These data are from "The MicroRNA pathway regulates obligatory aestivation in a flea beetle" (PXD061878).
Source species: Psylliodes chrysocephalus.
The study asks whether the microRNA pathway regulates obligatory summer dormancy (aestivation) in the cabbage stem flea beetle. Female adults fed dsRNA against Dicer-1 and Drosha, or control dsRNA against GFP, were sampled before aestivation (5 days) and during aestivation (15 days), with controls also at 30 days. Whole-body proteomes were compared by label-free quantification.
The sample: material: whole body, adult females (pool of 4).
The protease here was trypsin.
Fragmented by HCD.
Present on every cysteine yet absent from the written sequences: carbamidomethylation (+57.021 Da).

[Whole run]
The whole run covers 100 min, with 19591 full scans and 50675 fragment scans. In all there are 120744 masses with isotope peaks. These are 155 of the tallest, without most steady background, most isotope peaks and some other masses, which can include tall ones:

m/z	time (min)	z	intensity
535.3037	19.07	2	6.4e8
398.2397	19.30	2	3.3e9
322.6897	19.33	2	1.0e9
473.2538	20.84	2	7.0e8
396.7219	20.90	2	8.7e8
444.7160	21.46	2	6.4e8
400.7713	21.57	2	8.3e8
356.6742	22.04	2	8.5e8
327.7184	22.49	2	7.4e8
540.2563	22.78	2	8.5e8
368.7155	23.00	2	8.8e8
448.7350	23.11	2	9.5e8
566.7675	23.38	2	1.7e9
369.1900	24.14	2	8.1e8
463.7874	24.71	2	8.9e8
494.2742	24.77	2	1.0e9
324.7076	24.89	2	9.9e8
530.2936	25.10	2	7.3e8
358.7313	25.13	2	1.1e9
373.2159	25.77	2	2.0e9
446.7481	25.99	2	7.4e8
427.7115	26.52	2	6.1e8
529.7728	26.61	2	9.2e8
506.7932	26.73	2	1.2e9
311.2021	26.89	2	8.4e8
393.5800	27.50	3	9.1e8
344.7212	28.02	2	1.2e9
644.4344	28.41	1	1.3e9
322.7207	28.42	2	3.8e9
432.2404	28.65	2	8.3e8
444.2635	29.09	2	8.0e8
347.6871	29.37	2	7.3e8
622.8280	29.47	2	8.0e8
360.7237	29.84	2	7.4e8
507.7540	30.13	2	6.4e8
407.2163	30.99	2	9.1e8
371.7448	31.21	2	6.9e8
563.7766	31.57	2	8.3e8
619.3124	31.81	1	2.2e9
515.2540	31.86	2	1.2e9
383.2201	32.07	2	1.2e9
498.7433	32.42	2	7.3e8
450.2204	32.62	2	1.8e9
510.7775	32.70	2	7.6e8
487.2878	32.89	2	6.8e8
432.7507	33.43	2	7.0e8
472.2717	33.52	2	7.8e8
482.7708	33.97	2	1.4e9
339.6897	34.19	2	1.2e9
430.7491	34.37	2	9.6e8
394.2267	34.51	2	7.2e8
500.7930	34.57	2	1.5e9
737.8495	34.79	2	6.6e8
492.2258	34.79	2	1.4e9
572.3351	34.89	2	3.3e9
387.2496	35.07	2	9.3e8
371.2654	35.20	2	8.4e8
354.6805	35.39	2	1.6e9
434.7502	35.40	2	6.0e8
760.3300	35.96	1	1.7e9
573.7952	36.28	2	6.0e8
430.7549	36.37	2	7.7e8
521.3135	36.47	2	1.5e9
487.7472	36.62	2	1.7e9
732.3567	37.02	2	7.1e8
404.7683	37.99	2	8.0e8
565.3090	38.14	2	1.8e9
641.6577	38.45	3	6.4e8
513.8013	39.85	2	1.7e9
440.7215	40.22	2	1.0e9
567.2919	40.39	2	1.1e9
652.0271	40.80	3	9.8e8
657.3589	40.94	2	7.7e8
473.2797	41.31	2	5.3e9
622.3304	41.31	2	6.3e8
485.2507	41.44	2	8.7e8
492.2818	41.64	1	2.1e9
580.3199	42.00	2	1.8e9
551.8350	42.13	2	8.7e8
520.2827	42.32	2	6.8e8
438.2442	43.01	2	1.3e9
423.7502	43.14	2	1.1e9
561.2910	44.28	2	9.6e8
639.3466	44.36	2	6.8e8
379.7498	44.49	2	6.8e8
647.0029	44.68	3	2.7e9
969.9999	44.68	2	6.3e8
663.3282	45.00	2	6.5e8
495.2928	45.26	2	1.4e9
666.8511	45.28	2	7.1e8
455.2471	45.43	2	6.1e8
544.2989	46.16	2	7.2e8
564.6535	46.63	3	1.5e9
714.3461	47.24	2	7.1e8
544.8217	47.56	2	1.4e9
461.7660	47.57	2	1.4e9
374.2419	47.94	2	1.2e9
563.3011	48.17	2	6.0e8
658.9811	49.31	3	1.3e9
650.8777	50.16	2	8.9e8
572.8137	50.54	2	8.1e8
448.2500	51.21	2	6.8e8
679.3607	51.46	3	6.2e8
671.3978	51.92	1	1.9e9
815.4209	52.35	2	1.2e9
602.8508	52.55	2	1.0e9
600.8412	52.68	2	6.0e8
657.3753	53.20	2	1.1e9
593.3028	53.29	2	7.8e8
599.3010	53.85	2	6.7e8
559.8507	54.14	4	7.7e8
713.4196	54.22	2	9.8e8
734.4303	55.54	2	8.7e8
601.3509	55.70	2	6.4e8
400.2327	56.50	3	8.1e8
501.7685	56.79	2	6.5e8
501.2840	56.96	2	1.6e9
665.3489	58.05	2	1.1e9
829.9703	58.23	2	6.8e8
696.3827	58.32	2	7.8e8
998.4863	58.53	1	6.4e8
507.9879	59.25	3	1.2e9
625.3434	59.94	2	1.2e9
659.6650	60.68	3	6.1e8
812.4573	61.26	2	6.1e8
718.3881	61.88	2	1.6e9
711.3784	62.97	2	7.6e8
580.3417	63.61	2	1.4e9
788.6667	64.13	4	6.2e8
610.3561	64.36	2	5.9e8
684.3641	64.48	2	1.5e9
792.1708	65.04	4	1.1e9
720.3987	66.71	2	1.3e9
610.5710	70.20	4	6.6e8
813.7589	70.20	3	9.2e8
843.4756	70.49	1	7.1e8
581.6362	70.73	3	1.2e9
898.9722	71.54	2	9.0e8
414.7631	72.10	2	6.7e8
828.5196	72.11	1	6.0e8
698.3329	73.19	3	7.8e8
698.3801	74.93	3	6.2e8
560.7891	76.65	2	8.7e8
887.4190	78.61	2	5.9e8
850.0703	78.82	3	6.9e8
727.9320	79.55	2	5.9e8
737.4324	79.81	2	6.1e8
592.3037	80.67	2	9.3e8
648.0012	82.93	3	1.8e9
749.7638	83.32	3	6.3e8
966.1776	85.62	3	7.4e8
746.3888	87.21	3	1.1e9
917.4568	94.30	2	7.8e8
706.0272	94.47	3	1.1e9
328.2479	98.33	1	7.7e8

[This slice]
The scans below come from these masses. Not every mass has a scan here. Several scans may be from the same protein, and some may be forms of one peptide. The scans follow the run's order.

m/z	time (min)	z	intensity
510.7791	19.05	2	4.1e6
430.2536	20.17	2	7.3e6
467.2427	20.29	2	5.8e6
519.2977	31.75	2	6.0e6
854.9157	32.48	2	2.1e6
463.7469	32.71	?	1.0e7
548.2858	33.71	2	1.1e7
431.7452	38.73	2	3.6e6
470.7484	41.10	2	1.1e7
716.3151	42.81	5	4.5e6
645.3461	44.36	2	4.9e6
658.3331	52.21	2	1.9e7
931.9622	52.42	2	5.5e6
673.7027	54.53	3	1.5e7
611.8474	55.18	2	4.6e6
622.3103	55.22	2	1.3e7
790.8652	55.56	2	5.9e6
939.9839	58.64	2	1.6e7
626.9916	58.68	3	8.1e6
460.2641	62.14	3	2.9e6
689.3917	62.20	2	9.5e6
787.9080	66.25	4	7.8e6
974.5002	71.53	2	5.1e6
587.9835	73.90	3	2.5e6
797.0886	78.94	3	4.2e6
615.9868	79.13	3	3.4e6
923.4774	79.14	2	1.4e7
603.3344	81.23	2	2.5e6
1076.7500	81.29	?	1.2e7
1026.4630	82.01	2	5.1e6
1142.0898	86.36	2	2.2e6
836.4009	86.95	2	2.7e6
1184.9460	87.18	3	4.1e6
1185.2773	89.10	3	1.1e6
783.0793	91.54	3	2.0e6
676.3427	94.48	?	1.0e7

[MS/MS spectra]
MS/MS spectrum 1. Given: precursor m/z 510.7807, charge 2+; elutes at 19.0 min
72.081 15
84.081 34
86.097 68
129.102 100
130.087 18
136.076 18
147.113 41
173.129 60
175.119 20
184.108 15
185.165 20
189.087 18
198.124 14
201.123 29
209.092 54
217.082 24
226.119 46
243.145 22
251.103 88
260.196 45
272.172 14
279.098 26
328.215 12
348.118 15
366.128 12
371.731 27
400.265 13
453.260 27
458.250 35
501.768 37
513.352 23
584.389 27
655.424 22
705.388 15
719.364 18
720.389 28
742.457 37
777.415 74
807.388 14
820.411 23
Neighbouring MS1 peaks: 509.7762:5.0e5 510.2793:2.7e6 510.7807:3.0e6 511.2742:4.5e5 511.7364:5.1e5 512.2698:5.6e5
Likeliest peptide: DYSAALKPR [90%]
Source protein: chitinase (PSYICH_LOCUS11737, A0A9P0CX17)
Annotation:
| m/z | ion |
|---|---|
| 84.081 | immonium K-NH3 |
| 86.097 | immonium L/I |
| 136.076 | immonium Y |
| 175.119 | y1 |
| 251.103 | a2 |
| 272.172 | y2 |
| 279.098 | b2 |
| 328.215 | y6++ |
| 348.118 | b3-H2O |
| 366.128 | b3 |
| 371.731 | y7++ |
| 400.265 | y3 |
| 453.260 | y8++ |
| 501.768 | prec-H2O++ |
| 513.352 | y4 |
| 584.389 | y5 |
| 655.424 | y6 |
| 742.457 | y7 |

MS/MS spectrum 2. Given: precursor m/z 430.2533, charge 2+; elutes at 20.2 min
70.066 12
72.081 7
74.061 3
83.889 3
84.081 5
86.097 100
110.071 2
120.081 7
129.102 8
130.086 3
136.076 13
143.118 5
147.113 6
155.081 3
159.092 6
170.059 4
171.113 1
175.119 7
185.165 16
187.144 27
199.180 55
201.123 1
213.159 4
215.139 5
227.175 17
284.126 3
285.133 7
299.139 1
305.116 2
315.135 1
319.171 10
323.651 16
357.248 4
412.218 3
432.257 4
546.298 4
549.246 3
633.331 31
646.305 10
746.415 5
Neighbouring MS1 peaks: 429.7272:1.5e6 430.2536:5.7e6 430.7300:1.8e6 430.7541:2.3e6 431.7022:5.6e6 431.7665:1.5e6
Likeliest peptide: ILSNIGSR [99%]
Source protein: Ancient conserved domain protein 2 (PSYICH_LOCUS13405, A0A9P0DAV9)
Annotation:
| m/z | ion |
|---|---|
| 86.097 | immonium L/I |
| 143.118 | internal IG-CO |
| 171.113 | internal IG |
| 175.119 | y1 |
| 199.180 | a2 |
| 201.123 | internal LS |
| 227.175 | b2 |
| 319.171 | y3 |
| 432.257 | y4 |
| 546.298 | y5 |
| 633.331 | y6 |
| 746.415 | y7 |

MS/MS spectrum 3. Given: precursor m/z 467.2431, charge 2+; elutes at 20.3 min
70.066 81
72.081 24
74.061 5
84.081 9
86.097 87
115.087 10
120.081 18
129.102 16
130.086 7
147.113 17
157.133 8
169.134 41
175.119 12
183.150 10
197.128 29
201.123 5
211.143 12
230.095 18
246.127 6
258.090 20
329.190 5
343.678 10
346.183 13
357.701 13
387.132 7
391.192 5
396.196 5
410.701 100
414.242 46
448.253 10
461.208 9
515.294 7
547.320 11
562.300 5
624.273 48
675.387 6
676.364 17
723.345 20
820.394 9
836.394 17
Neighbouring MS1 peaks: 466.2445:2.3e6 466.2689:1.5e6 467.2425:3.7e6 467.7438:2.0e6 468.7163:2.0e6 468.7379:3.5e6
Likeliest peptide: IPVYDGNR [99%]
Source protein: Ancient conserved domain protein 2 (PSYICH_LOCUS13405, A0A9P0DAV9)
Annotation:
| m/z | ion |
|---|---|
| 70.066 | immonium P |
| 72.081 | immonium V |
| 86.097 | immonium L/I |
| 169.134 | internal PV-CO |
| 175.119 | y1 |
| 183.150 | a2 |
| 197.128 | internal PV |
| 211.143 | b2 |
| 346.183 | y3 |
| 410.701 | y7++ |
| 461.208 | y4 |
| 624.273 | y5 |
| 723.345 | y6 |
| 820.394 | y7 |

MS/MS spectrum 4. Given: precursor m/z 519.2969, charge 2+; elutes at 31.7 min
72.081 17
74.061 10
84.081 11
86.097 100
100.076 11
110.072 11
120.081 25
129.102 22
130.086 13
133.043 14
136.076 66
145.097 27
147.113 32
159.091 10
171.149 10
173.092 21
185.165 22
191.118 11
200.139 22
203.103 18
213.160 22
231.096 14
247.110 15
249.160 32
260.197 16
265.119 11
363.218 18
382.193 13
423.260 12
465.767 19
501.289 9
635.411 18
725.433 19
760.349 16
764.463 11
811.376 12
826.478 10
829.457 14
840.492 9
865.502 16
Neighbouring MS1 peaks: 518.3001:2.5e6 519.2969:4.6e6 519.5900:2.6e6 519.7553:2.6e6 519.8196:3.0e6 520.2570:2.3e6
Likeliest peptide: ATTEVLYLK [95%]
Source protein: Ancient conserved domain protein 2 (PSYICH_LOCUS13405, A0A9P0DAV9)
Annotation:
| m/z | ion |
|---|---|
| 72.081 | immonium V |
| 74.061 | immonium T |
| 84.081 | immonium K-NH3 |
| 86.097 | immonium L/I |
| 129.102 | y1-H2O |
| 130.086 | y1-NH3 |
| 136.076 | immonium Y |
| 145.097 | a2 |
| 147.113 | y1 |
| 173.092 | b2 |
| 185.165 | internal VL-CO |
| 203.103 | internal TT |
| 213.160 | internal VL |
| 231.096 | internal TE |
| 260.197 | y2 |
| 423.260 | y3 |
| 635.411 | y5 |
| 865.502 | y7 |

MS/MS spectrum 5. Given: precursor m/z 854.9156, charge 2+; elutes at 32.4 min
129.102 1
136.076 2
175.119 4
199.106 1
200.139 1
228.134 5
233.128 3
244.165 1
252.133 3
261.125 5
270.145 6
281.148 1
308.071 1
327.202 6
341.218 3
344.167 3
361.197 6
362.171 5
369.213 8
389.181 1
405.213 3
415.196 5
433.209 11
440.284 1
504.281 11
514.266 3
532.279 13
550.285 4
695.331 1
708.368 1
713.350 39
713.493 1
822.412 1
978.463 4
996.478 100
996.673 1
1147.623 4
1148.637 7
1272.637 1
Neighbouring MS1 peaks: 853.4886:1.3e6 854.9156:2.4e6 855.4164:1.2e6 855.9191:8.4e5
Likeliest peptide: no reliable match

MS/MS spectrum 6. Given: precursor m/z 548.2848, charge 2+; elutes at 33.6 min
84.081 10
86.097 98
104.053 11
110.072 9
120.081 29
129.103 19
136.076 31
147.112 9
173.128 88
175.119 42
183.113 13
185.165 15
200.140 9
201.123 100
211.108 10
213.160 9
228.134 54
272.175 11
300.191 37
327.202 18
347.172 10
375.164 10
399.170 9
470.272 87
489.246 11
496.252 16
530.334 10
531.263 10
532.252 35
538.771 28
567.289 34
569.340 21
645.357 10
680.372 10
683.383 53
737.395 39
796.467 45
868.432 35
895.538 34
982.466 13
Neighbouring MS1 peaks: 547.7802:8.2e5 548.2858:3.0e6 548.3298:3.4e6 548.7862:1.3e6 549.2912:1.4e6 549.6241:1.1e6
Likeliest peptide: INMGLATYGR [99%]
Source protein: chitinase (PSYICH_LOCUS11737, A0A9P0CX17)
Annotation:
| m/z | ion |
|---|---|
| 86.097 | immonium L/I |
| 104.053 | immonium M |
| 136.076 | immonium Y |
| 175.119 | y1 |
| 200.140 | a2 |
| 211.108 | b2-NH3 |
| 228.134 | b2 |
| 399.170 | b4-NH3 |
| 496.252 | y4 |
| 567.289 | y5 |
| 680.372 | y6 |
| 737.395 | y7 |
| 868.432 | y8 |
Apparently also in the isolation window: TVVLNVPPTR [z=2] - b2 201.123, b3 300.191, y4 470.272, y5 569.340, y6 683.383, y7 796.467, y8 895.538

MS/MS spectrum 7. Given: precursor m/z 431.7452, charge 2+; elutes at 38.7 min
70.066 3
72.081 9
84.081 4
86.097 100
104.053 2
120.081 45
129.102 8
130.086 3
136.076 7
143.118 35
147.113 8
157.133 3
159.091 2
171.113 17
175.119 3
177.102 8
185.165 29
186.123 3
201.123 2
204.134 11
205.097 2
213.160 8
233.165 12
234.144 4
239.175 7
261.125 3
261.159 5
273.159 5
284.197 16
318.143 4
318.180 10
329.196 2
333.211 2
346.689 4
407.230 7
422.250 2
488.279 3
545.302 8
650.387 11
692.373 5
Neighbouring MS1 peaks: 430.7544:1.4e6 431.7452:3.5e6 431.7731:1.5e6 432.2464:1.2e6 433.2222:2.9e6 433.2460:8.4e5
Likeliest peptide: LGFGNLNK [50%]
Source protein: Lysine-specific histone demethylase (PSYICH_LOCUS3151, A0A9P0CPT8), if the peptide is right
Annotation:
| m/z | ion |
|---|---|
| 84.081 | immonium K-NH3 |
| 86.097 | immonium L/I |
| 120.081 | immonium F |
| 129.102 | y1-H2O |
| 130.086 | y1-NH3 |
| 143.118 | a2 |
| 147.113 | y1 |
| 171.113 | b2 |
| 177.102 | internal GF-CO |
| 205.097 | internal GF |
| 261.159 | y2 |
| 273.159 | y5++ |
| 318.180 | b3 |
| 346.689 | y6++ |
| 488.279 | y4 |
| 545.302 | y5 |
| 692.373 | y6 |

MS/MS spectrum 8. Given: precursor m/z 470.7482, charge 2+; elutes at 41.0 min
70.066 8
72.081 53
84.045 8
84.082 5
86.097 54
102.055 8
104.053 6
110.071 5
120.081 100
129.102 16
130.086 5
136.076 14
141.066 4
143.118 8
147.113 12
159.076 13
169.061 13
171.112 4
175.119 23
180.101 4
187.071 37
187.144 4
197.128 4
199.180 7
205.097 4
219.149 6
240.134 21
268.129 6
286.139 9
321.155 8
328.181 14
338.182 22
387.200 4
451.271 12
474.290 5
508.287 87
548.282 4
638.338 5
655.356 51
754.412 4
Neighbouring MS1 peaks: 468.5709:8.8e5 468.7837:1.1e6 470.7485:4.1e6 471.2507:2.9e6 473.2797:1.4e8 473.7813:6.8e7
Likeliest peptide: EGVFGLYR [99%]
Source protein: Calcium-binding mitochondrial carrier protein Aralar1 (PSYICH_LOCUS9443, A0A9P0GAA9)
Annotation:
| m/z | ion |
|---|---|
| 72.081 | immonium V |
| 84.045 | immonium E-H2O |
| 86.097 | immonium L/I |
| 102.055 | a1 |
| 120.081 | immonium F |
| 136.076 | immonium Y |
| 143.118 | internal GL-CO |
| 159.076 | a2 |
| 169.061 | b2-H2O |
| 171.112 | internal GL |
| 175.119 | y1 |
| 187.071 | b2 |
| 205.097 | internal FG |
| 268.129 | b3-H2O |
| 286.139 | b3 |
| 321.155 | y2-NH3 |
| 328.181 | y5++ |
| 338.182 | y2 |
| 451.271 | y3 |
| 508.287 | y4 |
| 655.356 | y5 |

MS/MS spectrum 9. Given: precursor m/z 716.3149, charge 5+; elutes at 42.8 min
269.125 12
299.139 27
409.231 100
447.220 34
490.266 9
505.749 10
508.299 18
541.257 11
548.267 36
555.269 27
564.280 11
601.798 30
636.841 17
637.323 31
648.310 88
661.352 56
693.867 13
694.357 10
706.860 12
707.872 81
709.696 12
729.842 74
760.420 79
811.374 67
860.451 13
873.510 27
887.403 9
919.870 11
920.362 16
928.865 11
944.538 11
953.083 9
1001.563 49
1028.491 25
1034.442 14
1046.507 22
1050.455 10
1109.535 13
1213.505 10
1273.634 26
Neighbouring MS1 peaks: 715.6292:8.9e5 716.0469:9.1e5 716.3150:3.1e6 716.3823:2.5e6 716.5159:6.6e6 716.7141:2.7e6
Likeliest peptide: GSLGYNEICEHYSGSDSVYYWDDDQKVPHR at M+1 [60%]
Source protein: chitinase (PSYICH_LOCUS11737, A0A9P0CX17), if the peptide is right
Annotation:
| m/z | ion |
|---|---|
| 409.231 | y3 |
| 508.299 | y4 |
| 541.257 | y12+++ |
| 555.269 | y9++ |
| 648.310 | y10++ |
| 729.842 | y11++ |
| 811.374 | y12++ |
| 919.870 | b17-H2O++ |
| 920.362 | b17-NH3++ |
| 928.865 | b17++ |
| 1109.535 | y9 |

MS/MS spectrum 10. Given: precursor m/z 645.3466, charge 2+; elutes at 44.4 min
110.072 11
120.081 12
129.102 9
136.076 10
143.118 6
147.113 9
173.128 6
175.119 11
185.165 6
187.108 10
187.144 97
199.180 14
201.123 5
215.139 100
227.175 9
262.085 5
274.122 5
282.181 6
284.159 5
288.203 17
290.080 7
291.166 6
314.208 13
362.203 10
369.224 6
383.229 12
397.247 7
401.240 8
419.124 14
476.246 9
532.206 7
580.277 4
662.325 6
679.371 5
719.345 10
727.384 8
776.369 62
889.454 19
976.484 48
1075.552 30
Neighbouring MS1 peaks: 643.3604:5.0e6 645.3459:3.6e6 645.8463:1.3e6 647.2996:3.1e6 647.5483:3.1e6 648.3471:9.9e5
Likeliest peptide: TLVSLGGWNAGSK [99%]
Source protein: chitinase (PSYICH_LOCUS11737, A0A9P0CX17)
Annotation:
| m/z | ion |
|---|---|
| 129.102 | y1-H2O |
| 147.113 | y1 |
| 173.128 | internal SL-CO |
| 187.108 | internal VS |
| 187.144 | a2 |
| 201.123 | internal SL |
| 215.139 | b2 |
| 291.166 | y3 |
| 314.208 | b3 |
| 362.203 | y4 |
| 383.229 | b4-H2O |
| 401.240 | b4 |
| 476.246 | y5 |
| 662.325 | y6 |
| 719.345 | y7 |
| 776.369 | y8 |
| 889.454 | y9 |
| 976.484 | y10 |
| 1075.552 | y11 |

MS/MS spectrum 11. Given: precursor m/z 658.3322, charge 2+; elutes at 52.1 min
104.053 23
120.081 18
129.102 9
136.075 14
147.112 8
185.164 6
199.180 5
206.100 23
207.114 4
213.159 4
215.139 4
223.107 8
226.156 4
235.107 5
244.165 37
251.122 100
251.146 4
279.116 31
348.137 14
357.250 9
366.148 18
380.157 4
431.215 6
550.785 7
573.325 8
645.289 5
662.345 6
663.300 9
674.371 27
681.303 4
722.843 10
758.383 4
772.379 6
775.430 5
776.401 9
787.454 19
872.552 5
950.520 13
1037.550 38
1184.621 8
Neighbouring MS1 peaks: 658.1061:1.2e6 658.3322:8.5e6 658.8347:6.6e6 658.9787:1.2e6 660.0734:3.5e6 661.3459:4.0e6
Likeliest peptide: MFSYITSELPK [99%]
Source protein: S-formylglutathione hydrolase (PSYICH_LOCUS8679, A0A9P0D085)
Annotation:
| m/z | ion |
|---|---|
| 104.053 | immonium M |
| 120.081 | immonium F |
| 129.102 | y1-H2O |
| 136.075 | immonium Y |
| 147.112 | y1 |
| 207.114 | internal FS-CO |
| 215.139 | internal IT |
| 226.156 | y2-H2O |
| 235.107 | internal FS |
| 244.165 | y2 |
| 251.122 | a2 |
| 279.116 | b2 |
| 348.137 | b3-H2O |
| 357.250 | y3 |
| 366.148 | b3 |
| 431.215 | internal ITSE |
| 573.325 | y5 |
| 674.371 | y6 |
| 787.454 | y7 |
| 950.520 | y8 |
| 1037.550 | y9 |
| 1184.621 | y10 |

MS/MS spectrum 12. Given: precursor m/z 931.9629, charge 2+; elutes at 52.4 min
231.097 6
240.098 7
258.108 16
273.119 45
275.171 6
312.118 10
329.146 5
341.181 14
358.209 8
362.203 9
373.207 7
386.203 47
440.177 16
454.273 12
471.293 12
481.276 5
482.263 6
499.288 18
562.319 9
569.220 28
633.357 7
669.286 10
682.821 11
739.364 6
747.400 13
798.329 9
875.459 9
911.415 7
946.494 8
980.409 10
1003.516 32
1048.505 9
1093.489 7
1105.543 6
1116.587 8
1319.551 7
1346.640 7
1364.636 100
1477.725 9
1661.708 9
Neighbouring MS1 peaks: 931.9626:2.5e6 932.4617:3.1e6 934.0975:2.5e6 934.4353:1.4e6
Likeliest peptide: SGQLLPENLIESCTSSK [90%]
Source protein: S-formylglutathione hydrolase (PSYICH_LOCUS8679, A0A9P0D085)
Annotation:
| m/z | ion |
|---|---|
| 273.119 | b3 |
| 358.209 | a4 |
| 386.203 | b4 |
| 471.293 | a5 |
| 481.276 | b5-H2O |
| 482.263 | b5-NH3 |
| 499.288 | b5 |
| 669.286 | y6 |
| 682.821 | y12++ |
| 739.364 | y13++ |
| 798.329 | y7 |
| 911.415 | y8 |
| 1364.636 | y12 |
| 1477.725 | y13 |

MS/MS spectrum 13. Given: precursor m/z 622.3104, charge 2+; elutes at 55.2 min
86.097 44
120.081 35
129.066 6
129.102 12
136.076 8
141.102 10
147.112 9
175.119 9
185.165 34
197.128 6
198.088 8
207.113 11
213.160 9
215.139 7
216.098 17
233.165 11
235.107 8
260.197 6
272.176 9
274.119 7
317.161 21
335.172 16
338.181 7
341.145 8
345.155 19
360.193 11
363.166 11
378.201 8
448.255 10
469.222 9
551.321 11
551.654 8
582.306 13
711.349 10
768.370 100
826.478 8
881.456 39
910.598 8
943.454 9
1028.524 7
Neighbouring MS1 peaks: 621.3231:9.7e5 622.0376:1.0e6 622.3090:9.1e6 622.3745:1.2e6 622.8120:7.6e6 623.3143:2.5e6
Likeliest peptide: AGSFIGELMYR [99%]
Source protein: Calcium-binding mitochondrial carrier protein Aralar1 (PSYICH_LOCUS9443, A0A9P0GAA9)
Annotation:
| m/z | ion |
|---|---|
| 86.097 | immonium L/I |
| 120.081 | immonium F |
| 129.066 | b2 |
| 136.076 | immonium Y |
| 175.119 | y1 |
| 198.088 | b3-H2O |
| 207.113 | internal SF-CO |
| 216.098 | b3 |
| 235.107 | internal SF |
| 335.172 | a4 |
| 338.181 | y2 |
| 345.155 | b4-H2O |
| 363.166 | b4 |
| 469.222 | y3 |
| 582.306 | y4 |
| 711.349 | y5 |
| 768.370 | y6 |
| 881.456 | y7 |
| 1028.524 | y8 |

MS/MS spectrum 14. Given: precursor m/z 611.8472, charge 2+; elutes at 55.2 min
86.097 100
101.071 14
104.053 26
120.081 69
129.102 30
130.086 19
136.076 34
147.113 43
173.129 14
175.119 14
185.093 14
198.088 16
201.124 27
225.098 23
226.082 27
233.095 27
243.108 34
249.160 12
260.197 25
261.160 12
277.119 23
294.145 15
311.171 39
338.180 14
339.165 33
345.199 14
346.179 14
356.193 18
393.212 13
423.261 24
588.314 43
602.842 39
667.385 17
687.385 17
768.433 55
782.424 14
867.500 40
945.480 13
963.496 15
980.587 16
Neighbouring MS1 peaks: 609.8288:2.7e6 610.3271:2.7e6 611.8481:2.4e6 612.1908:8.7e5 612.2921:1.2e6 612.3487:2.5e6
Likeliest peptide: QNIVTMLYIK [99%]
Source protein: Ancient conserved domain protein 2 (PSYICH_LOCUS13405, A0A9P0DAV9)
Annotation:
| m/z | ion |
|---|---|
| 86.097 | immonium L/I |
| 101.071 | a1 |
| 104.053 | immonium M |
| 129.102 | y1-H2O |
| 130.086 | y1-NH3 |
| 136.076 | immonium Y |
| 147.113 | y1 |
| 173.129 | internal VT-CO |
| 201.124 | internal VT |
| 225.098 | b2-H2O |
| 226.082 | b2-NH3 |
| 233.095 | internal TM |
| 243.108 | b2 |
| 260.197 | y2 |
| 338.180 | b3-H2O |
| 339.165 | b3-NH3 |
| 346.179 | internal TML |
| 356.193 | b3 |
| 423.261 | y3 |
| 602.842 | prec-H2O++ |
| 667.385 | y5 |
| 768.433 | y6 |
| 782.424 | b7-H2O |
| 867.500 | y7 |
| 945.480 | b8-H2O |
| 963.496 | b8 |
| 980.587 | y8 |

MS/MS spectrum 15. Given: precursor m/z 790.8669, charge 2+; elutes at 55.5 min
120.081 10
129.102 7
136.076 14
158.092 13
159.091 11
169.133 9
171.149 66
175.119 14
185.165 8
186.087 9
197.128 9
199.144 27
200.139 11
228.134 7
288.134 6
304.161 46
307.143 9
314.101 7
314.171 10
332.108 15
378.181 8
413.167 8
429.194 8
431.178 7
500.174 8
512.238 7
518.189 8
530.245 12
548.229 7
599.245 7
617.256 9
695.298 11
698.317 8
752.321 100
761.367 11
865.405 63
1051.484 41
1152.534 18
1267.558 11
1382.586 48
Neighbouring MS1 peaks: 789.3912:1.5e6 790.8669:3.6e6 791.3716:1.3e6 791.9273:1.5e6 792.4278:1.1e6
Likeliest peptide: VVDDTWIGFEDER [99%]
Source protein: chitinase (PSYICH_LOCUS11737, A0A9P0CX17)
Annotation:
| m/z | ion |
|---|---|
| 120.081 | immonium F |
| 158.092 | y1-NH3 |
| 159.091 | immonium W |
| 171.149 | a2 |
| 175.119 | y1 |
| 199.144 | b2 |
| 288.134 | internal TW |
| 304.161 | y2 |
| 314.101 | internal DDT-H2O |
| 314.171 | b3 |
| 332.108 | internal DDT |
| 429.194 | b4 |
| 431.178 | internal VDDT |
| 512.238 | b5-H2O |
| 518.189 | internal DDTW |
| 530.245 | b5 |
| 548.229 | y4 |
| 695.298 | y5 |
| 698.317 | b6-H2O |
| 752.321 | y6 |
| 865.405 | y7 |
| 1051.484 | y8 |
| 1152.534 | y9 |
| 1267.558 | y10 |
| 1382.586 | y11 |

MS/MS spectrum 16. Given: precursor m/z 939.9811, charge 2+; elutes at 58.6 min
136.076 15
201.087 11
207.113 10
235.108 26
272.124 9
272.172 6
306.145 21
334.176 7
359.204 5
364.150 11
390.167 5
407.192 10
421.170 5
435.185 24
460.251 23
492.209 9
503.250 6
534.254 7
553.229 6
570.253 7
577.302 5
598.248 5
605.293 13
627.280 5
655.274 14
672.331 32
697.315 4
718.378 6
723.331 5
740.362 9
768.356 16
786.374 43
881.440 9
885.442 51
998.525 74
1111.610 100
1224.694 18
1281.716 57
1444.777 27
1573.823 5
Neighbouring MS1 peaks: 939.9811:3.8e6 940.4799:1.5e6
Likeliest peptide: YAAEYGIIIVNPDTSPR [99%]
Source protein: S-formylglutathione hydrolase (PSYICH_LOCUS8679, A0A9P0D085)
Annotation:
| m/z | ion |
|---|---|
| 136.076 | immonium Y |
| 201.087 | internal AE |
| 207.113 | a2 |
| 235.108 | b2 |
| 272.124 | internal AAE |
| 272.172 | y2 |
| 306.145 | b3 |
| 334.176 | internal YGI |
| 359.204 | y3 |
| 364.150 | internal AEY |
| 407.192 | a4 |
| 421.170 | internal AEYG |
| 435.185 | b4 |
| 460.251 | y4 |
| 570.253 | a5 |
| 598.248 | b5 |
| 627.280 | a6 |
| 655.274 | b6 |
| 672.331 | y6 |
| 740.362 | a7 |
| 768.356 | b7 |
| 786.374 | y7 |
| 881.440 | b8 |
| 885.442 | y8 |
| 998.525 | y9 |
| 1111.610 | y10 |
| 1224.694 | y11 |
| 1281.716 | y12 |
| 1444.777 | y13 |
| 1573.823 | y14 |

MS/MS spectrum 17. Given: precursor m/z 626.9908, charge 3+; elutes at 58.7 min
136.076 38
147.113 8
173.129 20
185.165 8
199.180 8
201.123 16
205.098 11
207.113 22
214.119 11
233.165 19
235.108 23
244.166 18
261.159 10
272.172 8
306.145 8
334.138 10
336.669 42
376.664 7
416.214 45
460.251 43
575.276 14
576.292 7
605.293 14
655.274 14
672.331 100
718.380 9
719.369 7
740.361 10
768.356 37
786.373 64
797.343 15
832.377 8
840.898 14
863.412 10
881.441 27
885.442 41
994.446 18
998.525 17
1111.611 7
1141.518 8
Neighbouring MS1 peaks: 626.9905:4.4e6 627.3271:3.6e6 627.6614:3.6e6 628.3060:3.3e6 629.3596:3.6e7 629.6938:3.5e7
The same neutral mass as scan 16, in a different charge state and at about the same time. Recurring here: scan 16's b8, y2, y4, y6, y7, y8, y9 and y10.
Likeliest peptide: YAAEYGIIIVNPDTSPR [99%]
Source protein: S-formylglutathione hydrolase (PSYICH_LOCUS8679, A0A9P0D085)
Annotation:
| m/z | ion |
|---|---|
| 136.076 | immonium Y |
| 207.113 | a2 |
| 214.119 | internal VN |
| 235.108 | b2 |
| 272.172 | y2 |
| 306.145 | b3 |
| 336.669 | y6++ |
| 460.251 | y4 |
| 575.276 | y5 |
| 655.274 | b6 |
| 672.331 | y6 |
| 740.361 | a7 |
| 768.356 | b7 |
| 786.373 | y7 |
| 881.441 | b8 |
| 885.442 | y8 |
| 998.525 | y9 |
| 1111.611 | y10 |

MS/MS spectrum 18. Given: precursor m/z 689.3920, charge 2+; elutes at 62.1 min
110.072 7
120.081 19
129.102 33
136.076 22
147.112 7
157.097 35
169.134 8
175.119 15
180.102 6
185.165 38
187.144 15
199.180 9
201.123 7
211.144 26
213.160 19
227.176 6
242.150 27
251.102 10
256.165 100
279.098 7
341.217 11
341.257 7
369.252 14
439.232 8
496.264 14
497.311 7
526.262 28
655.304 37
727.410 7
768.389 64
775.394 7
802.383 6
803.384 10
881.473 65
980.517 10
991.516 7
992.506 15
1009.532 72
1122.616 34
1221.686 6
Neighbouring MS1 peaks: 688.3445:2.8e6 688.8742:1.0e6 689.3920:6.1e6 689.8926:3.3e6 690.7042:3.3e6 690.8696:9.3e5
Likeliest peptide: GVVIQILESTYR [99%]
Source protein: Calcium-binding mitochondrial carrier protein Aralar1 (PSYICH_LOCUS9443, A0A9P0GAA9)
Annotation:
| m/z | ion |
|---|---|
| 129.102 | a2 |
| 136.076 | immonium Y |
| 157.097 | b2 |
| 175.119 | y1 |
| 185.165 | internal VI-CO |
| 199.180 | internal IL-CO |
| 213.160 | internal VI |
| 227.176 | internal IL |
| 242.150 | internal IQ |
| 256.165 | b3 |
| 341.217 | internal VIQ |
| 341.257 | a4 |
| 369.252 | b4 |
| 439.232 | y3 |
| 496.264 | y8-H2O++ |
| 497.311 | b5 |
| 526.262 | y4 |
| 655.304 | y5 |
| 768.389 | y6 |
| 881.473 | y7 |
| 991.516 | y8-H2O |
| 992.506 | y8-NH3 |
| 1009.532 | y8 |
| 1122.616 | y9 |
| 1221.686 | y10 |

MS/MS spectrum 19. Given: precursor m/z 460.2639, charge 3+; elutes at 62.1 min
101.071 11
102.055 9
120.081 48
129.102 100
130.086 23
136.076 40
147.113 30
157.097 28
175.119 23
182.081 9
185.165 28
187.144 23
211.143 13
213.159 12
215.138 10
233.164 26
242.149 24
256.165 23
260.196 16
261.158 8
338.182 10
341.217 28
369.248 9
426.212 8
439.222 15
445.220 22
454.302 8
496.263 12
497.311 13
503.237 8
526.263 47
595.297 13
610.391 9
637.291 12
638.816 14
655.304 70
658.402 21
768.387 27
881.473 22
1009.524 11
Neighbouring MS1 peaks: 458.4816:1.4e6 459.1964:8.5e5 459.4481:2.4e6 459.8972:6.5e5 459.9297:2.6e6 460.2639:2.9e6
Likeliest peptide: GVVIQILESTYR at M+1 [99%]
Source protein: Calcium-binding mitochondrial carrier protein Aralar1 (PSYICH_LOCUS9443, A0A9P0GAA9)
Annotation:
| m/z | ion |
|---|---|
| 101.071 | immonium Q |
| 102.055 | immonium E |
| 129.102 | a2 |
| 136.076 | immonium Y |
| 157.097 | b2 |
| 175.119 | y1 |
| 185.165 | internal VI-CO |
| 213.159 | internal VI |
| 242.149 | internal IQ |
| 256.165 | b3 |
| 338.182 | y2 |
| 341.217 | internal VIQ |
| 369.248 | b4 |
| 454.302 | internal VIQI |
| 496.263 | y8-H2O++ |
| 497.311 | b5 |
| 526.263 | y4 |
| 610.391 | b6 |
| 637.291 | y5-H2O |
| 655.304 | y5 |
| 768.387 | y6 |
| 881.473 | y7 |
| 1009.524 | y8 |

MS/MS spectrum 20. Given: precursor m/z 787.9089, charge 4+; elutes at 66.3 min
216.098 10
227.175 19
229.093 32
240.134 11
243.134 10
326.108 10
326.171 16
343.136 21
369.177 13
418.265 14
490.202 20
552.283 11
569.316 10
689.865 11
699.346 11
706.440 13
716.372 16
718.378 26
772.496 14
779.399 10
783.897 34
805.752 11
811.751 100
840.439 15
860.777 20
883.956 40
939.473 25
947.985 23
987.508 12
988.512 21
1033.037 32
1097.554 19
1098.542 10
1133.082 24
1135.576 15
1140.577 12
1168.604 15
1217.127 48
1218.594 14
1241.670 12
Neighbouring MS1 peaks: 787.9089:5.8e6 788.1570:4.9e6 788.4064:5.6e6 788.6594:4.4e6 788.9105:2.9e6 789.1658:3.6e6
Likeliest peptide: LINNNFPAAEGLQSIMGHSMGGHGALISALK [99%]
Source protein: S-formylglutathione hydrolase (PSYICH_LOCUS8679, A0A9P0D085)
Annotation:
| m/z | ion |
|---|---|
| 216.098 | internal QS |
| 227.175 | b2 |
| 229.093 | internal NN |
| 240.134 | internal PAA |
| 343.136 | internal NNN |
| 369.177 | internal PAAE |
| 418.265 | y4 |
| 490.202 | internal NNNF |
| 552.283 | b5-NH3 |
| 689.865 | y14++ |
| 699.346 | b6-NH3 |
| 716.372 | b6 |
| 718.378 | y15++ |
| 772.496 | y8 |
| 779.399 | y24+++ |
| 783.897 | y16++ |
| 811.751 | y25+++ |
| 840.439 | y17++ |
| 860.777 | y26+++ |
| 883.956 | y18++ |
| 939.473 | y19-NH3++ |
| 947.985 | y19++ |
| 1033.037 | y21++ |
| 1097.554 | y22++ |
| 1133.082 | y23++ |
| 1168.604 | y24++ |
| 1217.127 | y25++ |
| 1241.670 | y13 |

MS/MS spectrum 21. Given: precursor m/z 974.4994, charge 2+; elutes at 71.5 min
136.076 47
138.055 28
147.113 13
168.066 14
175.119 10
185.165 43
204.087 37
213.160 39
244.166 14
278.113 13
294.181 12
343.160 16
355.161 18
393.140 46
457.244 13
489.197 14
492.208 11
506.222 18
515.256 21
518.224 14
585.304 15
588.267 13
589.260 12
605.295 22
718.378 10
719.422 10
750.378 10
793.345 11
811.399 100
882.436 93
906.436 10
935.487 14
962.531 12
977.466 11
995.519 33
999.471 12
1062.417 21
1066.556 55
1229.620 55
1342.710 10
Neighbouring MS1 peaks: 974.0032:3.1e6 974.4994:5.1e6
Likeliest peptide: IVYNDLYAIAPEQYFK at M+1 [99%]
Source protein: Calcium-binding mitochondrial carrier protein Aralar1 (PSYICH_LOCUS9443, A0A9P0GAA9)
Annotation:
| m/z | ion |
|---|---|
| 136.076 | immonium Y |
| 147.113 | y1 |
| 185.165 | a2 |
| 213.160 | b2 |
| 278.113 | internal YN |
| 294.181 | y2 |
| 343.160 | internal NDL |
| 355.161 | internal PEQ |
| 393.140 | internal YND |
| 457.244 | y3 |
| 492.208 | internal VYND |
| 506.222 | internal YNDL |
| 518.224 | internal PEQY |
| 585.304 | y4 |
| 588.267 | b5-NH3 |
| 605.295 | b5 |
| 718.378 | b6 |
| 811.399 | y6 |
| 882.436 | y7 |
| 995.519 | y8 |
| 1066.556 | y9 |
| 1229.620 | y10 |
| 1342.710 | y11 |

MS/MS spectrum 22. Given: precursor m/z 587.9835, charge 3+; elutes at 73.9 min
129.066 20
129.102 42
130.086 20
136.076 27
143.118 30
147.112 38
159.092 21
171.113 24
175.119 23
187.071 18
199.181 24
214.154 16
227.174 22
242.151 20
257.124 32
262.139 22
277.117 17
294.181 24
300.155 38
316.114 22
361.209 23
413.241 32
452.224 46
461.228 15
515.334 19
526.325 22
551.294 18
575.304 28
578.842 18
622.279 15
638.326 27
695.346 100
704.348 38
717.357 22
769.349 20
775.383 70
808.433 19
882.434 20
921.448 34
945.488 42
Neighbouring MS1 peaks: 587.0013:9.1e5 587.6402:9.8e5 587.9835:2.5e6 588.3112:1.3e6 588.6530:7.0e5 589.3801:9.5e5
Likeliest peptide: ILDALLGEEIGSVYNR [99%]
Source protein: Ancient conserved domain protein 2 (PSYICH_LOCUS13405, A0A9P0DAV9)
Annotation:
| m/z | ion |
|---|---|
| 136.076 | immonium Y |
| 175.119 | y1 |
| 199.181 | a2 |
| 227.174 | b2 |
| 300.155 | internal LDA |
| 316.114 | internal GEE |
| 413.241 | b4 |
| 452.224 | y3 |
| 526.325 | b5 |
| 551.294 | y4 |
| 638.326 | y5 |
| 695.346 | y6 |
| 808.433 | y7 |

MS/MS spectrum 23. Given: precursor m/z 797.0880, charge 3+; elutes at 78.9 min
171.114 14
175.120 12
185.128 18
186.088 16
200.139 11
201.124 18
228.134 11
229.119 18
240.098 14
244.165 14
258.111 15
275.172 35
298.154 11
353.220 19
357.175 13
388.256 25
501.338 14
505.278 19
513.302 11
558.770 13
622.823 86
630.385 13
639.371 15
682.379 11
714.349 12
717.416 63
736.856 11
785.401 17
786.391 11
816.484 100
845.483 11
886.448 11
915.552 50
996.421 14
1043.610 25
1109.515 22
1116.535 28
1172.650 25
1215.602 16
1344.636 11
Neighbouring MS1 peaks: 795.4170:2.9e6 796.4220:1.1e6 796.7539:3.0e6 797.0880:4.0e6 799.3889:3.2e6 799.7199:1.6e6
Likeliest peptide: WKGENVATTEVEQVVSEIIGAK at M+2 [99%]
Source protein: Very long-chain fatty acid transport protein (PSYICH_LOCUS1452, A0A9P0G527)
Annotation:
| m/z | ion |
|---|---|
| 171.114 | internal VA |
| 200.139 | y2-H2O |
| 201.124 | y2-NH3 |
| 228.134 | internal QV |
| 229.119 | internal EV |
| 240.098 | internal EQ-H2O |
| 258.111 | internal EQ |
| 275.172 | y3 |
| 298.154 | b2-NH3 |
| 357.175 | internal VEQ |
| 388.256 | y4 |
| 501.338 | y5 |
| 513.302 | y10-H2O++ |
| 558.770 | b10++ |
| 630.385 | y6 |
| 717.416 | y7 |
| 736.856 | b13++ |
| 785.401 | b7 |
| 786.391 | b14++ |
| 816.484 | y8 |
| 886.448 | b8 |
| 915.552 | y9 |
| 1043.610 | y10 |
| 1116.535 | b10 |
| 1172.650 | y11 |
| 1215.602 | b11 |
| 1344.636 | b12 |

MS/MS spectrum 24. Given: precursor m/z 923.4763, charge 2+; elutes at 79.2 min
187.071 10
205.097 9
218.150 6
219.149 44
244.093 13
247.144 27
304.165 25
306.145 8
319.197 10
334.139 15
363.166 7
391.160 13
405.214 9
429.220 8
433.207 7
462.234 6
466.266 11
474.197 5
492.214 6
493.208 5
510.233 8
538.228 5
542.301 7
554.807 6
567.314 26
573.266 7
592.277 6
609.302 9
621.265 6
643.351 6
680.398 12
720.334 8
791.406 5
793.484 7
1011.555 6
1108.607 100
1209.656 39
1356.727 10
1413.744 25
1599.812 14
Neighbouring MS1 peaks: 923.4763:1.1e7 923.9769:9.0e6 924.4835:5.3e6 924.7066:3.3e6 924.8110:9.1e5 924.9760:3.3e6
Likeliest peptide: VFGEGFTPSMLITFTAK [99%]
Source protein: Ancient conserved domain protein 2 (PSYICH_LOCUS13405, A0A9P0DAV9)
Annotation:
| m/z | ion |
|---|---|
| 187.071 | internal GE |
| 205.097 | internal FG |
| 218.150 | y2 |
| 219.149 | a2 |
| 244.093 | internal GEG |
| 247.144 | b2 |
| 304.165 | b3 |
| 306.145 | internal GFT |
| 319.197 | y3 |
| 334.139 | internal FGE |
| 391.160 | internal FGEG |
| 405.214 | a4 |
| 429.220 | internal PSML |
| 433.207 | b4 |
| 466.266 | y4 |
| 542.301 | internal PSMLI |
| 554.807 | y10++ |
| 567.314 | y5 |
| 643.351 | internal PSMLIT |
| 680.398 | y6 |
| 720.334 | b7-H2O |
| 791.406 | y15-H2O++ |
| 793.484 | y7 |
| 1011.555 | y9 |
| 1108.607 | y10 |
| 1209.656 | y11 |
| 1356.727 | y12 |
| 1413.744 | y13 |
| 1599.812 | y15 |

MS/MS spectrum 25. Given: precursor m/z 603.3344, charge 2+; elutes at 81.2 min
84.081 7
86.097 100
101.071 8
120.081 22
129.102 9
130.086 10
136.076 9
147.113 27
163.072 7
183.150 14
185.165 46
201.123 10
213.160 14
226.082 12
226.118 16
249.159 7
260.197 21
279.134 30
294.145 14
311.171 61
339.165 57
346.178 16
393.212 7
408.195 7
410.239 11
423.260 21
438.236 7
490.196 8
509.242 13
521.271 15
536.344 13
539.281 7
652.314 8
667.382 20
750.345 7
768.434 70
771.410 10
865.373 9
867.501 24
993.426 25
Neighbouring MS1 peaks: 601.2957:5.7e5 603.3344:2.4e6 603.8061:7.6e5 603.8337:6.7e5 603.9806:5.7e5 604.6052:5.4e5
Compared with scan 14, this peptide measures about 17.03 Da lighter. The peaks in common include scan 14's y1, y2, y3, y5, y6 and y7. Moved by the same mass: that scan's b2 to 226.082, b3 to 339.165.
Likeliest peptide: [-17.0265]-QNIVTMLYIK [99%]
Source protein: Ancient conserved domain protein 2 (PSYICH_LOCUS13405, A0A9P0DAV9)
Annotation:
| m/z | ion |
|---|---|
| 84.081 | immonium K-NH3 |
| 86.097 | immonium L/I |
| 101.071 | immonium Q |
| 129.102 | y1-H2O |
| 130.086 | y1-NH3 |
| 136.076 | immonium Y |
| 147.113 | y1 |
| 185.165 | internal IV-CO |
| 201.123 | internal VT |
| 213.160 | internal IV |
| 226.082 | b2 |
| 260.197 | y2 |
| 311.171 | a3 |
| 339.165 | b3 |
| 346.178 | internal TML |
| 408.195 | internal MLY |
| 410.239 | a4 |
| 423.260 | y3 |
| 438.236 | b4 |
| 509.242 | internal TMLY |
| 521.271 | b5-H2O |
| 536.344 | y4 |
| 539.281 | b5 |
| 652.314 | b6-H2O |
| 667.382 | y5 |
| 768.434 | y6 |
| 867.501 | y7 |

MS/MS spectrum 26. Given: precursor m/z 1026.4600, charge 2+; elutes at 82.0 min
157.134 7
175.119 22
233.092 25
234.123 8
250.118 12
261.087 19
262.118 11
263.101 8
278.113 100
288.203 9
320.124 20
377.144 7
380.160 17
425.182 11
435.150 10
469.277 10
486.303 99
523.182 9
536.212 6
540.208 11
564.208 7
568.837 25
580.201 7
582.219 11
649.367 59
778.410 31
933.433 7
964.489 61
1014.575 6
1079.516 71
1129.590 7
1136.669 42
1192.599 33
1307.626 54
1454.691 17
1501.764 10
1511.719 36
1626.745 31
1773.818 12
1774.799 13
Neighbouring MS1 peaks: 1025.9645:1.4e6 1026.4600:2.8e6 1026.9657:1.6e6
Likeliest peptide: YNFDGFDIDWEYPTLR at M+1 [99%]
Source protein: chitinase (PSYICH_LOCUS11737, A0A9P0CX17)
Annotation:
| m/z | ion |
|---|---|
| 175.119 | y1 |
| 234.123 | internal NF-CO |
| 250.118 | a2 |
| 261.087 | b2-NH3 |
| 262.118 | internal NF |
| 263.101 | internal FD |
| 278.113 | b2 |
| 288.203 | y2 |
| 320.124 | internal FDG |
| 377.144 | internal NFD |
| 425.182 | b3 |
| 435.150 | internal DGFD |
| 469.277 | y4-NH3 |
| 486.303 | y4 |
| 523.182 | b4-NH3 |
| 540.208 | b4 |
| 580.201 | b5-NH3 |
| 649.367 | y5 |
| 778.410 | y6 |
| 964.489 | y7 |
| 1079.516 | y8 |
| 1192.599 | y9 |
| 1307.626 | y10 |
| 1454.691 | y11 |
| 1511.719 | y12 |
| 1626.745 | y13 |
| 1773.818 | y14 |

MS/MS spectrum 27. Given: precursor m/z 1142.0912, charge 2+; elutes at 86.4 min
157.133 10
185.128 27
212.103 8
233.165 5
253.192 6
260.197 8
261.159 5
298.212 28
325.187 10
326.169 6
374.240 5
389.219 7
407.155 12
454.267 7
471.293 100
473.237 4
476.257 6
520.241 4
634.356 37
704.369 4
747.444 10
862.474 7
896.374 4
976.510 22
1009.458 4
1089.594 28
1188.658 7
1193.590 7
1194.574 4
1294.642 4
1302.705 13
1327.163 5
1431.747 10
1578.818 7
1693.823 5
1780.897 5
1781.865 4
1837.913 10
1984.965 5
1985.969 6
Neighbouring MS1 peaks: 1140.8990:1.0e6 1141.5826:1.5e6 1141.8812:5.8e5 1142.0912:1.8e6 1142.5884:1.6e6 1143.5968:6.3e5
Likeliest peptide: ALIFGSDFQ[+0.9840]NVINDIYPNLK at M+1 [85%]
Source protein: Very long-chain fatty acid transport protein (PSYICH_LOCUS1452, A0A9P0G527)
Annotation:
| m/z | ion |
|---|---|
| 157.133 | a2 |
| 185.128 | b2 |
| 212.103 | internal PN |
| 233.165 | internal IF-CO |
| 260.197 | y2 |
| 261.159 | internal IF |
| 298.212 | b3 |
| 325.187 | internal PNL |
| 374.240 | y3 |
| 407.155 | internal FGSD |
| 454.267 | y4-NH3 |
| 471.293 | y4 |
| 634.356 | y5 |
| 747.444 | y6 |
| 862.474 | y7 |
| 976.510 | y8 |
| 1089.594 | y9 |
| 1188.658 | y10 |
| 1193.590 | b11 |
| 1302.705 | y11 |
| 1431.747 | y12 |
| 1578.818 | y13 |
| 1837.913 | y16 |
| 1984.965 | y17 |
| 1985.969 | y17 iso1 |

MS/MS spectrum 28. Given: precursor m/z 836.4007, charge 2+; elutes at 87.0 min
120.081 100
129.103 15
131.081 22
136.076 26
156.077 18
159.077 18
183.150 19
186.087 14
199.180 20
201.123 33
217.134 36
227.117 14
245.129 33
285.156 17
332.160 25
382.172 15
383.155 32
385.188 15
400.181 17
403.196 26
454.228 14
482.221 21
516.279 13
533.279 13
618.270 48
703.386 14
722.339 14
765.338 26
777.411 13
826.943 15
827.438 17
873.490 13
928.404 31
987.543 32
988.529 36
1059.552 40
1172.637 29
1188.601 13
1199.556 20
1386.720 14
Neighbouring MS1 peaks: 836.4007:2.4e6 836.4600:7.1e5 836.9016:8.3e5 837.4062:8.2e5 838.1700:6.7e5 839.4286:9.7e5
Likeliest peptide: DIPFSAIYFPMYAH [99%]
Source protein: Calcium-binding mitochondrial carrier protein Aralar1 (PSYICH_LOCUS9443, A0A9P0GAA9)
Annotation:
| m/z | ion |
|---|---|
| 120.081 | immonium F |
| 136.076 | immonium Y |
| 156.077 | y1 |
| 201.123 | a2 |
| 227.117 | y2 |
| 332.160 | internal PFS |
| 403.196 | internal PFSA |
| 516.279 | internal PFSAI |
| 618.270 | y5 |
| 722.339 | y12++ |
| 765.338 | y6 |
| 928.404 | y7 |
| 1199.556 | y10 |

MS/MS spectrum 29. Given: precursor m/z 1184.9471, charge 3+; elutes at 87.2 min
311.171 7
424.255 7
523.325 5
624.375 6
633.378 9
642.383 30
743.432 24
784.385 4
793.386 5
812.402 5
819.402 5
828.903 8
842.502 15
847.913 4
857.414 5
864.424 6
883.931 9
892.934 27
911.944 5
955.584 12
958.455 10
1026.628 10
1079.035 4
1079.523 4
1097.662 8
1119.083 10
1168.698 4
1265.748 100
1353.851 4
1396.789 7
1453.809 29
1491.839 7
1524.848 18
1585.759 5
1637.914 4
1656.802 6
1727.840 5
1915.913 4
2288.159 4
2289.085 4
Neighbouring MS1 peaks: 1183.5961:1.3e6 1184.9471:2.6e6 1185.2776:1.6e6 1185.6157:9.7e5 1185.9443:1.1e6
Likeliest peptide: FADENGYNHPLTLLAAGMIAGMPAAALVTPADVIK [90%]
Source protein: Calcium-binding mitochondrial carrier protein Aralar1 (PSYICH_LOCUS9443, A0A9P0GAA9)
Annotation:
| m/z | ion |
|---|---|
| 311.171 | internal PAAA |
| 424.255 | internal PAAAL |
| 523.325 | internal PAAALV |
| 624.375 | y6-H2O |
| 633.378 | y13++ |
| 642.383 | y6 |
| 743.432 | y7 |
| 784.385 | b14-H2O++ |
| 793.386 | b14++ |
| 828.903 | b15++ |
| 842.502 | y8 |
| 864.424 | b16++ |
| 883.931 | b17-H2O++ |
| 892.934 | b17++ |
| 955.584 | y9 |
| 958.455 | b18++ |
| 1026.628 | y10 |
| 1079.035 | b21++ |
| 1097.662 | y11 |
| 1168.698 | y12 |
| 1265.748 | y13 |
| 1396.789 | y14 |
| 1453.809 | y15 |
| 1524.848 | y16 |
| 1585.759 | b14 |
| 1656.802 | b15 |
| 1727.840 | b16 |
| 1915.913 | b18 |

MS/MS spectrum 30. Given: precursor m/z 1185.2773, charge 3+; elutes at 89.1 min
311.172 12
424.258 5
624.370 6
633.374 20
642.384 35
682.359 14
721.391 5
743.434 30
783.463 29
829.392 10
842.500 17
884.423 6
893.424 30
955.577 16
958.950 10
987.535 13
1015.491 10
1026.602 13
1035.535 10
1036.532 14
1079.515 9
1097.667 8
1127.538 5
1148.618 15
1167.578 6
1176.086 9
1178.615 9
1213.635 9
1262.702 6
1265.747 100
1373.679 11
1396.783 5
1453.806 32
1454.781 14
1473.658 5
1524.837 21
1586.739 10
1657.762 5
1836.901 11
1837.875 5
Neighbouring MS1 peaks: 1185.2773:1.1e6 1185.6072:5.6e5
Relative to scan 29, this peptide measures about 0.99 Da heavier. Shared peaks include scan 29's y8, y9, y11, y13, y13++, y14, y15 and y16. Shifted by that mass, divided by the ion's charge: scan 29's b14 to 1586.739, b15 to 1657.762, b15++ to 829.392, b17++ to 893.424, b18++ to 958.950.
Likeliest peptide: FADEN[+0.9840]GYNHPLTLLAAGMIAGMPAAALVTPADVIK [60%] / FADENGYN[+0.9840]HPLTLLAAGMIAGMPAAALVTPADVIK [15%]
Source protein: Calcium-binding mitochondrial carrier protein Aralar1 (PSYICH_LOCUS9443, A0A9P0GAA9), if the peptide is right
Annotation (top candidate):
| m/z | ion |
|---|---|
| 311.172 | internal PAAA |
| 424.258 | internal PAAAL |
| 624.370 | y6-H2O |
| 633.374 | y13++ |
| 642.384 | y6 |
| 743.434 | y7 |
| 829.392 | b15++ |
| 842.500 | y8 |
| 884.423 | b17-H2O++ |
| 893.424 | b17++ |
| 955.577 | y9 |
| 958.950 | b18++ |
| 1015.491 | b19++ |
| 1026.602 | y10 |
| 1079.515 | b21++ |
| 1097.667 | y11 |
| 1265.747 | y13 |
| 1396.783 | y14 |
| 1453.806 | y15 |
| 1473.658 | b13 |
| 1524.837 | y16 |
| 1586.739 | b14 |
| 1657.762 | b15 |

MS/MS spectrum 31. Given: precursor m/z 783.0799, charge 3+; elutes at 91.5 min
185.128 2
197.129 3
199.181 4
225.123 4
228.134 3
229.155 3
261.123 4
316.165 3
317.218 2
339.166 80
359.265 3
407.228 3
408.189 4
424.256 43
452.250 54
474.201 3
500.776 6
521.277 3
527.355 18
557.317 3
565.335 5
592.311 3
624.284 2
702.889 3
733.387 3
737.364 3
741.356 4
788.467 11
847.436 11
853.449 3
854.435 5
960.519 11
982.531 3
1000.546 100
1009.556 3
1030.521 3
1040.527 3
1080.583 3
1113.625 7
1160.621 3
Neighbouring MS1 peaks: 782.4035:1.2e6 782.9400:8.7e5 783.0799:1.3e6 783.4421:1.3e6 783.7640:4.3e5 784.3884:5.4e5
Likeliest peptide: VSFPYFIAFNSLLNNMELVK at M+1 [90%]
Source protein: Calcium-binding mitochondrial carrier protein Aralar1 (PSYICH_LOCUS9443, A0A9P0GAA9)
Annotation:
| m/z | ion |
|---|---|
| 229.155 | y2-NH3 |
| 316.165 | b3-H2O |
| 359.265 | y3 |
| 733.387 | y6 |
| 741.356 | b6 |
| 847.436 | y7 |
| 854.435 | b7 |
| 960.519 | y8 |
| 1080.583 | y18++ |
| 1160.621 | y10 |

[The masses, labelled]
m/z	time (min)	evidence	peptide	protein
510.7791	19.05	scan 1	DYSAALKPR	chitinase (A0A9P0CX17)
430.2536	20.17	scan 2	ILSNIGSR	Ancient conserved domain protein 2 (A0A9P0DAV9)
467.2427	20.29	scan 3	IPVYDGNR	Ancient conserved domain protein 2 (A0A9P0DAV9)
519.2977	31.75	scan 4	ATTEVLYLK	Ancient conserved domain protein 2 (A0A9P0DAV9)
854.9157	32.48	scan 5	unlabelled	-
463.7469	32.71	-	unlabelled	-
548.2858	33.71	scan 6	INMGLATYGR	chitinase (A0A9P0CX17)
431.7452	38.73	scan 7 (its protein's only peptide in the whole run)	LGFGNLNK (only a guess)	Lysine-specific histone demethylase (A0A9P0CPT8), if the peptide is right (rests on one peptide)
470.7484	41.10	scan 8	EGVFGLYR	Calcium-binding mitochondrial carrier protein Aralar1 (A0A9P0GAA9)
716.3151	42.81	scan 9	GSLGYNEICEHYSGSDSVYYWDDDQKVPHR at M+1 (uncertain)	chitinase (A0A9P0CX17), if the peptide is right
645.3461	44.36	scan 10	TLVSLGGWNAGSK	chitinase (A0A9P0CX17)
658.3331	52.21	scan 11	MFSYITSELPK	S-formylglutathione hydrolase (A0A9P0D085)
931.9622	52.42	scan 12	SGQLLPENLIESCTSSK	S-formylglutathione hydrolase (A0A9P0D085)
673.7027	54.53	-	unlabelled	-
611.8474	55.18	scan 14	QNIVTMLYIK	Ancient conserved domain protein 2 (A0A9P0DAV9)
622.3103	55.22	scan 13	AGSFIGELMYR	Calcium-binding mitochondrial carrier protein Aralar1 (A0A9P0GAA9)
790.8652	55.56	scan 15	VVDDTWIGFEDER	chitinase (A0A9P0CX17)
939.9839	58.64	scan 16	YAAEYGIIIVNPDTSPR	S-formylglutathione hydrolase (A0A9P0D085)
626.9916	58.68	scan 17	YAAEYGIIIVNPDTSPR	S-formylglutathione hydrolase (A0A9P0D085)
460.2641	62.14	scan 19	GVVIQILESTYR at M+1	Calcium-binding mitochondrial carrier protein Aralar1 (A0A9P0GAA9)
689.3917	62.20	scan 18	GVVIQILESTYR	Calcium-binding mitochondrial carrier protein Aralar1 (A0A9P0GAA9)
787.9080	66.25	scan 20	LINNNFPAAEGLQSIMGHSMGGHGALISALK	S-formylglutathione hydrolase (A0A9P0D085)
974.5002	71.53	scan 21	IVYNDLYAIAPEQYFK at M+1	Calcium-binding mitochondrial carrier protein Aralar1 (A0A9P0GAA9)
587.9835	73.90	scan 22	ILDALLGEEIGSVYNR	Ancient conserved domain protein 2 (A0A9P0DAV9)
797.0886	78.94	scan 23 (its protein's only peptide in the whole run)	WKGENVATTEVEQVVSEIIGAK at M+2	Very long-chain fatty acid transport protein (A0A9P0G527) (rests on one peptide)
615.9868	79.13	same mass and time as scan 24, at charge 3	VFGEGFTPSMLITFTAK	Ancient conserved domain protein 2 (A0A9P0DAV9)
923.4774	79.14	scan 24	VFGEGFTPSMLITFTAK	Ancient conserved domain protein 2 (A0A9P0DAV9)
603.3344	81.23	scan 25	[-17.0265]-QNIVTMLYIK	Ancient conserved domain protein 2 (A0A9P0DAV9)
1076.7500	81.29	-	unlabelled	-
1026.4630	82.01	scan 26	YNFDGFDIDWEYPTLR at M+1	chitinase (A0A9P0CX17)
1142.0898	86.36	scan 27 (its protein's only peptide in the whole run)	ALIFGSDFQ[+0.9840]NVINDIYPNLK at M+1	Very long-chain fatty acid transport protein (A0A9P0G527) (rests on one peptide)
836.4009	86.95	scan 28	DIPFSAIYFPMYAH	Calcium-binding mitochondrial carrier protein Aralar1 (A0A9P0GAA9)
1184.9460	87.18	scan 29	FADENGYNHPLTLLAAGMIAGMPAAALVTPADVIK	Calcium-binding mitochondrial carrier protein Aralar1 (A0A9P0GAA9)
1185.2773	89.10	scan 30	FADEN[+0.9840]GYNHPLTLLAAGMIAGMPAAALVTPADVIK (uncertain)	Calcium-binding mitochondrial carrier protein Aralar1 (A0A9P0GAA9), if the peptide is right
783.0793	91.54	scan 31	VSFPYFIAFNSLLNNMELVK at M+1	Calcium-binding mitochondrial carrier protein Aralar1 (A0A9P0GAA9)
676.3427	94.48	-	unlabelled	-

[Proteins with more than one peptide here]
- Scans 1, 6, 10, 15 and 26: 5 peptides of chitinase (PSYICH_LOCUS11737, A0A9P0CX17). These scans cover residues 105-117, 143-158, 175-183, 269-278 and 338-350 of its 404 residues. Scan 9 may belong here too.
- Scans 2, 3, 4, 14, 22, 24 and 25: 6 peptides of Ancient conserved domain protein 2 (PSYICH_LOCUS13405, A0A9P0DAV9). These scans cover residues 222-238, 349-356, 455-470, 540-557 and 831-839 of its 917 residues.
- Scans 8, 13, 18, 19, 21, 28, 29 and 31: 7 peptides of Calcium-binding mitochondrial carrier protein Aralar1 (PSYICH_LOCUS9443, A0A9P0GAA9). These scans cover residues 68-87, 138-153, 172-183, 213-223, 236-243, 344-357 and 362-396 of its 520 residues. Scan 30 may belong here too.
- Scans 11, 12, 16, 17 and 20: 4 peptides of S-formylglutathione hydrolase (PSYICH_LOCUS8679, A0A9P0D085). These scans cover residues 71-87, 121-162 and 233-249 of its 287 residues.
- Scans 23 and 27: 2 peptides of Very long-chain fatty acid transport protein (PSYICH_LOCUS1452, A0A9P0G527). These scans cover residues 167-186 and 506-527 of its 637 residues.